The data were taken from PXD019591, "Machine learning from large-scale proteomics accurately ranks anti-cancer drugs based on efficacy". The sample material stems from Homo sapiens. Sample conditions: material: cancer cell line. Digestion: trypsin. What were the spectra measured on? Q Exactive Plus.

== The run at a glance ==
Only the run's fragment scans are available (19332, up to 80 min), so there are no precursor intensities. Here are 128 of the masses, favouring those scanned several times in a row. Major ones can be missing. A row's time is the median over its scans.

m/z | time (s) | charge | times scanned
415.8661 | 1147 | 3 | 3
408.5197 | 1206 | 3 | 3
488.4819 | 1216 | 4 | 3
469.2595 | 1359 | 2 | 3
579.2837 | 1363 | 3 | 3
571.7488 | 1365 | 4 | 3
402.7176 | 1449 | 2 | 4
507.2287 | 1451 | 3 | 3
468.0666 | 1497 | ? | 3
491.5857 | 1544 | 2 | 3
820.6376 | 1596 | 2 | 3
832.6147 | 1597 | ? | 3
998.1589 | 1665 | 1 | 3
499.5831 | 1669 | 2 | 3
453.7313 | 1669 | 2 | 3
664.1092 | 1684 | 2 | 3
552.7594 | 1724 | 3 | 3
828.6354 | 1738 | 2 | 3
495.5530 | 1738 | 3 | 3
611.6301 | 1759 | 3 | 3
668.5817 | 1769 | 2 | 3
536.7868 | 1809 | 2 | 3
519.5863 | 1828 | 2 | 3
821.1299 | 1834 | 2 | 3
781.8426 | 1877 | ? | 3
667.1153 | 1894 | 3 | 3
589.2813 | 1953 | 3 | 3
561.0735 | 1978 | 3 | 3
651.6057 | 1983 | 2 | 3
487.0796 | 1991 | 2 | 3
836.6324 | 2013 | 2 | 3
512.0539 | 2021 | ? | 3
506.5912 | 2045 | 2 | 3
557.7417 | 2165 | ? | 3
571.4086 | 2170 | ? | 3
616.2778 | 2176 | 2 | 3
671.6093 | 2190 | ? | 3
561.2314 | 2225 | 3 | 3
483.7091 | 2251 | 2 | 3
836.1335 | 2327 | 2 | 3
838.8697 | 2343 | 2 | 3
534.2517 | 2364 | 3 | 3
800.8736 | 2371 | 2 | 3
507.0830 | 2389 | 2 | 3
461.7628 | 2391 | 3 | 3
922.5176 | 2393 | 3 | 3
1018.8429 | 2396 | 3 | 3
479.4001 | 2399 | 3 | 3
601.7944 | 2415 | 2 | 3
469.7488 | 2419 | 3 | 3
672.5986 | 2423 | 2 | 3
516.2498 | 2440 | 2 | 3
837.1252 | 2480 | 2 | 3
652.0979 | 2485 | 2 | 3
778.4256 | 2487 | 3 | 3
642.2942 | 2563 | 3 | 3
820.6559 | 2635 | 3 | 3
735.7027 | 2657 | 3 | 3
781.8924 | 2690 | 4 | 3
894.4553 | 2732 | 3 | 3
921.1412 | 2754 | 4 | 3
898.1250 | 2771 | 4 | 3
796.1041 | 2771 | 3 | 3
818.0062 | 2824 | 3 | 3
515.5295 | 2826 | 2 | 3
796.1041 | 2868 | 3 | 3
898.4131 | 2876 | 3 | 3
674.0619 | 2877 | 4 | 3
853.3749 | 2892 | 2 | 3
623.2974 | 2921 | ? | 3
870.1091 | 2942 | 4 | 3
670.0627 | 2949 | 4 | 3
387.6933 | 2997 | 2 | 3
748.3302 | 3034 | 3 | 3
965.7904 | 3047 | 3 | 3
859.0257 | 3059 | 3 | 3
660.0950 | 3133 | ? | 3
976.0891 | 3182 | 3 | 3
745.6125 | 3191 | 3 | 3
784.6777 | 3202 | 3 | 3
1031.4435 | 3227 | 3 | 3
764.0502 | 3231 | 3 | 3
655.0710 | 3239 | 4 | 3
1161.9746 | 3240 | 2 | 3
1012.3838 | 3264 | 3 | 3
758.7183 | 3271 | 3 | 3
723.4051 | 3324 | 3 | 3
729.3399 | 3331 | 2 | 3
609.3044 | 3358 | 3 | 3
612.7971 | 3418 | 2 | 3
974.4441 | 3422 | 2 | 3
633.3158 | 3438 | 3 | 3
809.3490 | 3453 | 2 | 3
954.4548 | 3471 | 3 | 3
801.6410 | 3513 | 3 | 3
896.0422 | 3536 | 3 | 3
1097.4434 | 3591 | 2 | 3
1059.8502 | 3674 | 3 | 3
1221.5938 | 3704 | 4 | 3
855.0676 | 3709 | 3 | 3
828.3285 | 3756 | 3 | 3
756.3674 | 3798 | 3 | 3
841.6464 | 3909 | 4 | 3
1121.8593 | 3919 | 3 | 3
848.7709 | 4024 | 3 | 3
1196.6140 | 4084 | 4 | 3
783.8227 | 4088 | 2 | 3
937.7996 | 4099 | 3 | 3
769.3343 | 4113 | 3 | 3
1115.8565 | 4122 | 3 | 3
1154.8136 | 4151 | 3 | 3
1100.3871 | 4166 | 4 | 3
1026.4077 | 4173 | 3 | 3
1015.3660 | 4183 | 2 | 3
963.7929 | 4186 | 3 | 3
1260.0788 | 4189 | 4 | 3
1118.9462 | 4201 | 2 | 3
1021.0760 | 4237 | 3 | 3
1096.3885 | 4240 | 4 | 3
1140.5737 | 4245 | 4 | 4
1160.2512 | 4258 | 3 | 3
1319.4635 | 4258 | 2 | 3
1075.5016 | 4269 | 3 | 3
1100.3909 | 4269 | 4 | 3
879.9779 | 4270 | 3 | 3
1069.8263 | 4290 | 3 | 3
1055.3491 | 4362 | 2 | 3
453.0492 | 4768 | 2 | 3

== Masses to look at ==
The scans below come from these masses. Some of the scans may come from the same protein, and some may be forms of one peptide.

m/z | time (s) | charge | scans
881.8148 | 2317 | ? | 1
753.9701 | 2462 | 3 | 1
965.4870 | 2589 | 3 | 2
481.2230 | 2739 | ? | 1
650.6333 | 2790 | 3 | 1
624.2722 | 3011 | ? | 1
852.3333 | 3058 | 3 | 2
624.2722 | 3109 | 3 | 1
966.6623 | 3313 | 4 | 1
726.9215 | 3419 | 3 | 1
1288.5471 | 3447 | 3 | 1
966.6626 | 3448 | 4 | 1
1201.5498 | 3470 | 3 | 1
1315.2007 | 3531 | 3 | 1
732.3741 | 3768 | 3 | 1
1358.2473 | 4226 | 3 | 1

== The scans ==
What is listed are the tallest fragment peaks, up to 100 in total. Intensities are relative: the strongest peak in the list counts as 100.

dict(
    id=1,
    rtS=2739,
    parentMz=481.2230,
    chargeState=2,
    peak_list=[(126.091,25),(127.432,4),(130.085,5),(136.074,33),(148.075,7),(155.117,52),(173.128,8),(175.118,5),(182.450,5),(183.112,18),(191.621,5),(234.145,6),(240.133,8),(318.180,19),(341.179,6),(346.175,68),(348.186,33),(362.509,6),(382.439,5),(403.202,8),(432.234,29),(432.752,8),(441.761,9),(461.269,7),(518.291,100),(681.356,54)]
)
Proposed sequence: S[Phospho]LYGLGGSK, 0.99
Source protein: Keratin, type II cytoskeletal 6A (KRT6A, P02538) (or a close relative), a common contaminant
Peak annotations: {"518.291": "y6", "346.175": "b3-H3PO4", "681.356": "y7", "348.186": "y4", "136.074": "Imm-Y", "432.234": "p-H3PO4^2+", "183.112": "b2-H3PO4", "403.202": "b4-H3PO4", "461.269": "y5", "234.145": "y2", "341.179": "y7^2+", "130.085": "y1-NH3"}

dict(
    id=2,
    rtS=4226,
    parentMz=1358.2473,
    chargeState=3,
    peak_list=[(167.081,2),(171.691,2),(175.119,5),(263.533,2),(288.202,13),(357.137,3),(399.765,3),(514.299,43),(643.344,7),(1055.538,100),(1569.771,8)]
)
Proposed sequence: GDSEDGS[Phospho]PSGTNAETPSGDDFSLSLADTNLPSEVEPELR, 0.20; alternatively GDSEDGSPSGTNAET[Phospho]PSGDDFSLSLADTNLPSEVEPELR, 0.10; alternatively GDSEDGSPSGTNAETPSGDDFSLS[Phospho]LADTNLPSEVEPELR, 0.05
Too few site-determining ions to place the modification firmly.
Source protein: Protein Njmu-R1 (C17orf75, Q9HAS0), if the peptide is right
Peak annotations under the best match: {"1055.538": "y9", "514.299": "y4", "288.202": "y2", "1569.771": "y14", "643.344": "y5", "175.119": "y1", "357.137": "int. PSGD"}

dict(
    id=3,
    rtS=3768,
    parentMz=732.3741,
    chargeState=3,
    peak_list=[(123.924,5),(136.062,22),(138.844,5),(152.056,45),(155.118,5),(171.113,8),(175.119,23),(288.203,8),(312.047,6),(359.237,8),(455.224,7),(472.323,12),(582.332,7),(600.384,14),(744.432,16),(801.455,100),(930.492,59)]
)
Proposed sequence: AGS[Phospho]ATVLSGSIAGLEGGSQLALR, 0.30; alternatively AGSAT[Phospho]VLSGSIAGLEGGSQLALR, 0.25; alternatively AGSATVLSGS[Phospho]IAGLEGGSQLALR, 0.15; alternatively AGSATVLS[Phospho]GSIAGLEGGSQLALR, 0.15
Too few site-determining ions to place the modification firmly.
Source protein: Unconventional myosin-XVIIIa (MYO18A, Q92614)
Peak annotations under the best match: {"801.455": "y8", "930.492": "y9", "175.119": "y1", "744.432": "y7", "600.384": "y5", "472.323": "y4", "171.113": "int. GL", "359.237": "y3", "288.203": "y2"}

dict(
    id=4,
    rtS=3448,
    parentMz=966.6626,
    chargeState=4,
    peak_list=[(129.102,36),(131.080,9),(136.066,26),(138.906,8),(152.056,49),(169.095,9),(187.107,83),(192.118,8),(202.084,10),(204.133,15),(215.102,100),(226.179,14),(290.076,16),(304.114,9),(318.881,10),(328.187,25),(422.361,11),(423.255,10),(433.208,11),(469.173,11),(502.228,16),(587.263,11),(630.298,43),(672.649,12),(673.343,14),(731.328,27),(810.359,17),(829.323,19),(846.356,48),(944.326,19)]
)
Proposed sequence: DVISNTSDVIGTC[Carbamidomethyl]EAADVAQKVDEDSAEDTQS[Phospho]NDGK, 0.45; alternatively DVISNTSDVIGTC[Carbamidomethyl]EAADVAQKVDEDSAEDT[Phospho]QSNDGK, 0.15
Too few site-determining ions to place the modification firmly.
Source protein: STE20-like serine/threonine-protein kinase (SLK, Q9H2G2), if the peptide is right
Peak annotations under the best match: {"215.102": "b2", "187.107": "a2", "846.356": "y8-H3PO4", "630.298": "b6", "129.102": "y1-H2O", "731.328": "y7-H3PO4", "328.187": "b3", "944.326": "y8", "829.323": "y7", "502.228": "y5-H3PO4", "204.133": "y2", "433.208": "y4", "304.114": "int. TSD"}

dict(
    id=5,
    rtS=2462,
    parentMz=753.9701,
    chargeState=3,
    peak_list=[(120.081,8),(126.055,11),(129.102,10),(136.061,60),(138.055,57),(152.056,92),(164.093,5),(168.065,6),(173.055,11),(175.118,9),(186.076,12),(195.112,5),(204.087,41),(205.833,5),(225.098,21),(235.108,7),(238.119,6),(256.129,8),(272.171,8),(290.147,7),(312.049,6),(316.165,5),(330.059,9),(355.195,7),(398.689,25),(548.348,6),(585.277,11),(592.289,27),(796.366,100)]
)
Proposed sequence: FSVC[Carbamidomethyl]GSSQES[Phospho]DSLPNSAHDR, 0.30; alternatively FSVC[Carbamidomethyl]GSSQESDS[Phospho]LPNSAHDR, 0.25; alternatively FSVC[Carbamidomethyl]GSS[Phospho]QESDSLPNSAHDR, 0.15; alternatively FSVC[Carbamidomethyl]GS[Phospho]SQESDSLPNSAHDR, 0.15
Too few site-determining ions to place the modification firmly.
Source protein: Fidgetin-like protein 1 (FIGNL1, Q6PIW4)
Peak annotations under the best match: {"796.366": "y7", "398.689": "y7^2+", "585.277": "y5", "175.118": "y1", "120.081": "Imm-F", "290.147": "y2", "235.108": "b2", "316.165": "b3-H2O"}

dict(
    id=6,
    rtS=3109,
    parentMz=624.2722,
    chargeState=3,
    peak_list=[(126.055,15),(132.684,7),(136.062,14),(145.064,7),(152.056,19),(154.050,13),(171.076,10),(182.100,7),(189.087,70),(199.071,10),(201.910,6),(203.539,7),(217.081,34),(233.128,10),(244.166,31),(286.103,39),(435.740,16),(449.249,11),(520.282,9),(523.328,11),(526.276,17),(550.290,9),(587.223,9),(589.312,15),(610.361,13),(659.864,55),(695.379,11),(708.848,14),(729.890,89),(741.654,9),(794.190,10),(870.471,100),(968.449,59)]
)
Proposed sequence: SES[Phospho]APTLHPYSPLS[Phospho]PK, 0.55; alternatively S[Phospho]ESAPTLHPYSPLS[Phospho]PK, 0.15; alternatively SES[Phospho]APTLHPYS[Phospho]PLSPK, 0.15
Too few site-determining ions to place the modification firmly.
Source protein: RelA-associated inhibitor (PPP1R13L, Q8WUF5)
Peak annotations under the best match: {"870.471": "y8-H3PO4", "189.087": "a2", "968.449": "y8", "659.864": "y12-H3PO4^2+", "286.103": "b3-H3PO4", "217.081": "b2", "244.166": "y2", "435.740": "y8-H3PO4^2+", "708.848": "y12^2+", "610.361": "y6-H3PO4", "523.328": "y5-H3PO4", "449.249": "int. PTLH", "695.379": "y13-H3PO4^2+", "199.071": "b2-H2O"}

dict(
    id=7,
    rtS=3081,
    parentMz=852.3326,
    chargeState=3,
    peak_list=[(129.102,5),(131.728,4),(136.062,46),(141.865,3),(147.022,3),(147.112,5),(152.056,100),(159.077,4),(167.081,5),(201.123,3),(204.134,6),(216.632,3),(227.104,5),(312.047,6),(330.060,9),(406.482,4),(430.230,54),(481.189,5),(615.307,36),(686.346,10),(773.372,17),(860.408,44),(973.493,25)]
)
Proposed sequence: TGS[Phospho]PSSSASAC[Carbamidomethyl]S[Phospho]PGGMLSSAGGAPEGK, 0.30; alternatively TGSPS[Phospho]SSASAC[Carbamidomethyl]S[Phospho]PGGMLSSAGGAPEGK, 0.05; alternatively TGSPSS[Phospho]SASAC[Carbamidomethyl]S[Phospho]PGGMLSSAGGAPEGK, 0.05; alternatively TGSPSSS[Phospho]ASAC[Carbamidomethyl]S[Phospho]PGGMLSSAGGAPEGK, 0.05
Too few site-determining ions to place the modification firmly.
Source protein: Zinc finger protein 503 (ZNF503, Q96F45), if the peptide is right
Peak annotations under the best match: {"430.230": "y4", "860.408": "y10", "615.307": "y7", "973.493": "y11", "773.372": "y9", "686.346": "y8", "204.134": "y2", "147.112": "y1", "129.102": "y1-H2O", "227.104": "int. PE", "159.077": "b2", "201.123": "int. LS"}

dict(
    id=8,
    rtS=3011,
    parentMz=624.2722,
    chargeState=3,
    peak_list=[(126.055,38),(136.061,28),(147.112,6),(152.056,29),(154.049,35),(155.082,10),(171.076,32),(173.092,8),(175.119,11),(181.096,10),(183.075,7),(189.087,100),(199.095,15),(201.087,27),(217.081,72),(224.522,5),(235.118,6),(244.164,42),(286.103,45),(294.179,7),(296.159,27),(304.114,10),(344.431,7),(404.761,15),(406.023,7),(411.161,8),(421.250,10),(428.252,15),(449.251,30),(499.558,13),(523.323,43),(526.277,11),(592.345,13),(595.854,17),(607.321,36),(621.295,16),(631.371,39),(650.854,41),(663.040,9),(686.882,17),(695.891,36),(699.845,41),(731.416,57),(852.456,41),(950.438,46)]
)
Proposed sequence: SESAPTLHPYS[Phospho]PLS[Phospho]PK, 0.90; alternatively SESAPTLHPY[Phospho]SPLS[Phospho]PK, 0.10
Too few site-determining ions to place the modification firmly.
Source protein: RelA-associated inhibitor (PPP1R13L, Q8WUF5)
Peak annotations under the best match: {"189.087": "a2", "217.081": "b2", "950.438": "y8-H3PO4", "286.103": "b3-H2O", "523.323": "y5-H3PO4", "244.164": "y2", "699.845": "y12-H3PO4^2+", "449.251": "int. PTLH", "621.295": "y5", "304.114": "b3", "411.161": "y3", "147.112": "y1"}

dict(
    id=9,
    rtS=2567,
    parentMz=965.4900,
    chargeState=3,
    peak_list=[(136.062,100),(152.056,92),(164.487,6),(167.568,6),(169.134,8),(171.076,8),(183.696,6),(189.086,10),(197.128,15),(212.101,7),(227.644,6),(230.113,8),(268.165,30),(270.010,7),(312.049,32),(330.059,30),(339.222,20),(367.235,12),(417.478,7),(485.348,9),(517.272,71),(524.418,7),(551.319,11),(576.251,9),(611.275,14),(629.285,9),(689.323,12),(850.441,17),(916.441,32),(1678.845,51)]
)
Proposed sequence: no reliable match

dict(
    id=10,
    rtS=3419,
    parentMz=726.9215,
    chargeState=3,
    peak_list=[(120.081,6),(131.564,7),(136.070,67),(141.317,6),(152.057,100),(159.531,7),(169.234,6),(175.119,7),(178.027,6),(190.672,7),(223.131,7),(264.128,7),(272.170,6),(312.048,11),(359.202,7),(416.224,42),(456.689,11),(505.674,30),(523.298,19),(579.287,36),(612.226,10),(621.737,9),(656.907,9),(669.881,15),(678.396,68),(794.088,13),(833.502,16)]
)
Proposed sequence: unknown

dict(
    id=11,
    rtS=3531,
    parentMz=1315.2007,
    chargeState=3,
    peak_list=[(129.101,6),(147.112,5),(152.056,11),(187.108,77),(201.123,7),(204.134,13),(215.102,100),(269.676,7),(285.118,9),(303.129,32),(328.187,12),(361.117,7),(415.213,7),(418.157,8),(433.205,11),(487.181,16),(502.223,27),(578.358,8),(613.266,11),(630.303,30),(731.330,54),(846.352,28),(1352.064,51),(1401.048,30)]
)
Proposed sequence: DVISNTSDVIGTC[Carbamidomethyl]EAADVAQKVDEDS[Phospho]AEDTQS[Phospho]NDGK, 0.30; alternatively DVISNTS[Phospho]DVIGTC[Carbamidomethyl]EAADVAQKVDEDSAEDTQS[Phospho]NDGK, 0.20; alternatively DVISNTSDVIGT[Phospho]C[Carbamidomethyl]EAADVAQKVDEDSAEDTQS[Phospho]NDGK, 0.20; alternatively DVISNT[Phospho]SDVIGTC[Carbamidomethyl]EAADVAQKVDEDSAEDTQS[Phospho]NDGK, 0.05
Too few site-determining ions to place the modification firmly.
Source protein: STE20-like serine/threonine-protein kinase (SLK, Q9H2G2), if the peptide is right
Peak annotations under the best match: {"215.102": "b2", "187.108": "a2", "731.330": "y7-H3PO4", "303.129": "int. SNT", "630.303": "b6", "846.352": "y8-H3PO4", "502.223": "y5-H3PO4", "204.134": "y2", "328.187": "b3", "433.205": "y4", "285.118": "int. SNT-H2O", "418.157": "int. NTSD", "361.117": "int. C[Carbamidomethyl]EA", "415.213": "b4", "201.123": "int. IS", "129.101": "y1-H2O", "147.112": "y1"}

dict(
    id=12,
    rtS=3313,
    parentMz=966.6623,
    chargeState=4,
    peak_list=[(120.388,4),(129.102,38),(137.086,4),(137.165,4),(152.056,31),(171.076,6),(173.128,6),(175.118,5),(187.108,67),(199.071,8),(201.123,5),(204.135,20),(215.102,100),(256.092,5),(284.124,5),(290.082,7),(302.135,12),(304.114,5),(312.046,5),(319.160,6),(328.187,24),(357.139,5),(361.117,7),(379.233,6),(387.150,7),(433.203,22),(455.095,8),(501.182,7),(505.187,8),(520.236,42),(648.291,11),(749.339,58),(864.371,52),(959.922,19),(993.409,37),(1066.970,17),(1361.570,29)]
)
Proposed sequence: DVISNTSDVIGTC[Carbamidomethyl]EAADVAQKVDEDS[Phospho]AEDTQSNDGK, 0.70; alternatively DVISNTSDVIGT[Phospho]C[Carbamidomethyl]EAADVAQKVDEDSAEDTQSNDGK, 0.10
Too few site-determining ions to place the modification firmly.
Source protein: STE20-like serine/threonine-protein kinase (SLK, Q9H2G2), if the peptide is right
Peak annotations under the best match: {"215.102": "b2", "187.108": "a2", "749.339": "y7", "864.371": "y8", "520.236": "y5", "129.102": "y1-H2O", "993.409": "y9", "1361.570": "y26-H3PO4^2+", "328.187": "b3", "433.203": "y4", "204.135": "y2", "959.922": "y18-H3PO4^2+", "1066.970": "y20-H3PO4^2+", "302.135": "y3-NH3", "648.291": "y6", "361.117": "int. C[Carbamidomethyl]EA", "387.150": "int. EAAD", "290.082": "int. C[Carbamidomethyl]E", "319.160": "y3", "173.128": "int. IS-CO", "201.123": "int. IS", "304.114": "int. TSD"}

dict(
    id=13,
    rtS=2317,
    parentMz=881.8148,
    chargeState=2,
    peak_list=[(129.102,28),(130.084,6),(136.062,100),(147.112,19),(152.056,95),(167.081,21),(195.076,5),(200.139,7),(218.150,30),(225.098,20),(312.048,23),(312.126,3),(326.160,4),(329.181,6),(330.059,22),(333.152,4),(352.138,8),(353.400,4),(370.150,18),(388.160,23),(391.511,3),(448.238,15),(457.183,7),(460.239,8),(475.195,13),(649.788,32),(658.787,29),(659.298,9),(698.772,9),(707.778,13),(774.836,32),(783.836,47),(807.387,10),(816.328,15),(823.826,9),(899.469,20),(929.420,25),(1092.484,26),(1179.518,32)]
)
Proposed sequence: YSHSYLS[Phospho]DS[Phospho]DTEAK, 0.45; alternatively YSHSY[Phospho]LS[Phospho]DSDTEAK, 0.15; alternatively YSHSY[Phospho]LSDS[Phospho]DTEAK, 0.15
Too few site-determining ions to place the modification firmly.
Source protein: Unconventional myosin-XVIIIa (MYO18A, Q92614), if the peptide is right
Peak annotations under the best match: {"218.150": "y2", "129.102": "y1-H2O", "388.160": "b3", "147.112": "y1", "370.150": "b3-H2O", "448.238": "y4", "475.195": "b4", "707.778": "y12-H3PO4^2+", "457.183": "b4-H2O", "200.139": "y2-H2O", "329.181": "y3-H2O", "130.084": "y1-NH3"}

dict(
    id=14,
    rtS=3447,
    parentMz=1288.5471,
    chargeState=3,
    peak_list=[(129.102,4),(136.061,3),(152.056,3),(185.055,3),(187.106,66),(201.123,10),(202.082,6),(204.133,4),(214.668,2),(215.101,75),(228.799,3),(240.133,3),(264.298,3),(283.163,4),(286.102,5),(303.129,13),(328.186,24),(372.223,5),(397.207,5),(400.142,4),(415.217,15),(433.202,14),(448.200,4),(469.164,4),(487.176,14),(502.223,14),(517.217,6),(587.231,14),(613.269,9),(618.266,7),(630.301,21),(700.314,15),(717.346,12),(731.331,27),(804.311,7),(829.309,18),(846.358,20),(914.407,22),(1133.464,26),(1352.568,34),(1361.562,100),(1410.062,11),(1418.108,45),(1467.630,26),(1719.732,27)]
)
Proposed sequence: DVISNTSDVIGTC[Carbamidomethyl]EAADVAQKVDEDSAEDTQS[Phospho]NDGK, 0.85; alternatively DVISNTSDVIGTC[Carbamidomethyl]EAADVAQKVDEDSAEDT[Phospho]QSNDGK, 0.05
Too few site-determining ions to place the modification firmly.
Source protein: STE20-like serine/threonine-protein kinase (SLK, Q9H2G2)
Peak annotations under the best match: {"1361.562": "y26-H3PO4^2+", "215.101": "b2", "187.106": "a2", "1418.108": "y27-H3PO4^2+", "1719.732": "y16-H3PO4", "731.331": "y7-H3PO4", "1133.464": "y11-H3PO4", "1467.630": "y28-H3PO4^2+", "328.186": "b3", "914.407": "b9-NH3", "630.301": "b6", "846.358": "y8-H3PO4", "829.309": "y7", "700.314": "b7-NH3", "415.217": "b4", "502.223": "y5-H3PO4", "433.202": "y4", "303.129": "int. SNT", "717.346": "b7", "201.123": "int. IS", "202.082": "int. SN", "397.207": "b4-H2O", "129.102": "y1-H2O", "204.133": "y2"}

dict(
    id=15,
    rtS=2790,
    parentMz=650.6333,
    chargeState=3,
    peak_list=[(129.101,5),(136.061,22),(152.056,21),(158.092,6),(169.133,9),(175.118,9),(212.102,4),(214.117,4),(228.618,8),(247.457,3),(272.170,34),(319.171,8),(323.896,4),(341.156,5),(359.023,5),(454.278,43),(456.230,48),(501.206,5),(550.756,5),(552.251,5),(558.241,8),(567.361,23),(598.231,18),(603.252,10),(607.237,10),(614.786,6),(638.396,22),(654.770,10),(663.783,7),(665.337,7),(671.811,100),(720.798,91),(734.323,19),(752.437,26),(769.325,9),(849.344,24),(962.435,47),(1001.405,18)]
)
Proposed sequence: SGQGFHGNSEVNAILS[Phospho]PR, 0.90
Source protein: Pumilio homolog 2 (PUM2, Q8TB72)
Peak annotations: {"454.278": "y4-H3PO4", "272.170": "y2", "752.437": "y7-H3PO4", "567.361": "y5-H3PO4", "638.396": "y6-H3PO4", "1001.405": "b10", "175.118": "y1", "665.337": "y5", "158.092": "y1-NH3", "552.251": "y4", "501.206": "b10^2+"}

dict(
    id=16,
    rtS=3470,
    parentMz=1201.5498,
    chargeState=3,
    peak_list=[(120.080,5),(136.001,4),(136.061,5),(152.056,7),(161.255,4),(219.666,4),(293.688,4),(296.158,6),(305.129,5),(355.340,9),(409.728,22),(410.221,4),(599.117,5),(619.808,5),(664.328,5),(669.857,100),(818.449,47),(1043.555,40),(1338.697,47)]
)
Proposed sequence: SSFQITSVTTDYEGPGS[Phospho]PGASDPPTPQPPTGPPPR, 0.25; alternatively SSFQITSVTTDY[Phospho]EGPGSPGASDPPTPQPPTGPPPR, 0.15
Too few site-determining ions to place the modification firmly.
Source protein: TSC22 domain family protein 4 (TSC22D4, Q9Y3Q8), if the peptide is right
Peak annotations under the best match: {"669.857": "y13^2+", "1338.697": "y13", "818.449": "y8", "1043.555": "y10", "409.728": "y8^2+", "296.158": "int. PPT", "120.080": "Imm-F", "664.328": "b6"}

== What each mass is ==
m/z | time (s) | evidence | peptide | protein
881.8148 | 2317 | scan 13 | YSHSYLS[Phospho]DS[Phospho]DTEAK (only a guess) | MYO18A, if the peptide is right
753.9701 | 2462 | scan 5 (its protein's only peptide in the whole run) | FSVC[Carbamidomethyl]GSSQES[Phospho]DSLPNSAHDR (site uncertain) | FIGNL1 (rests on one peptide)
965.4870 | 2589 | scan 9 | not assigned | -
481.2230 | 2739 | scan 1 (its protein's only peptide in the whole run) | S[Phospho]LYGLGGSK | KRT6A (or a close relative), a contaminant (rests on one peptide)
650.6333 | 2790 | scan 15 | SGQGFHGNSEVNAILS[Phospho]PR | PUM2
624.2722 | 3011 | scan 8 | SESAPTLHPYS[Phospho]PLS[Phospho]PK (site uncertain) | PPP1R13L
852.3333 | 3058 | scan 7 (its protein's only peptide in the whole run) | TGS[Phospho]PSSSASAC[Carbamidomethyl]S[Phospho]PGGMLSSAGGAPEGK (only a guess) | ZNF503, if the peptide is right (rests on one peptide)
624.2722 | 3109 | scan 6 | SES[Phospho]APTLHPYSPLS[Phospho]PK (site uncertain) | PPP1R13L
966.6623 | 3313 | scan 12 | DVISNTSDVIGTC[Carbamidomethyl]EAADVAQKVDEDS[Phospho]AEDTQSNDGK (uncertain) | SLK, if the peptide is right
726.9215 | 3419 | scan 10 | not assigned | -
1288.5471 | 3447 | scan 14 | DVISNTSDVIGTC[Carbamidomethyl]EAADVAQKVDEDSAEDTQS[Phospho]NDGK (site uncertain) | SLK
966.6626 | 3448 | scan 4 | DVISNTSDVIGTC[Carbamidomethyl]EAADVAQKVDEDSAEDTQS[Phospho]NDGK (only a guess) | SLK, if the peptide is right
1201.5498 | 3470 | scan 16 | SSFQITSVTTDYEGPGS[Phospho]PGASDPPTPQPPTGPPPR (only a guess) | TSC22D4, if the peptide is right
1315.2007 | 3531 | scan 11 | DVISNTSDVIGTC[Carbamidomethyl]EAADVAQKVDEDS[Phospho]AEDTQS[Phospho]NDGK (only a guess) | SLK, if the peptide is right
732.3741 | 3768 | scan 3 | AGS[Phospho]ATVLSGSIAGLEGGSQLALR (site uncertain) | MYO18A
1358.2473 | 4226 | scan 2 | GDSEDGS[Phospho]PSGTNAETPSGDDFSLSLADTNLPSEVEPELR (only a guess) | C17orf75, if the peptide is right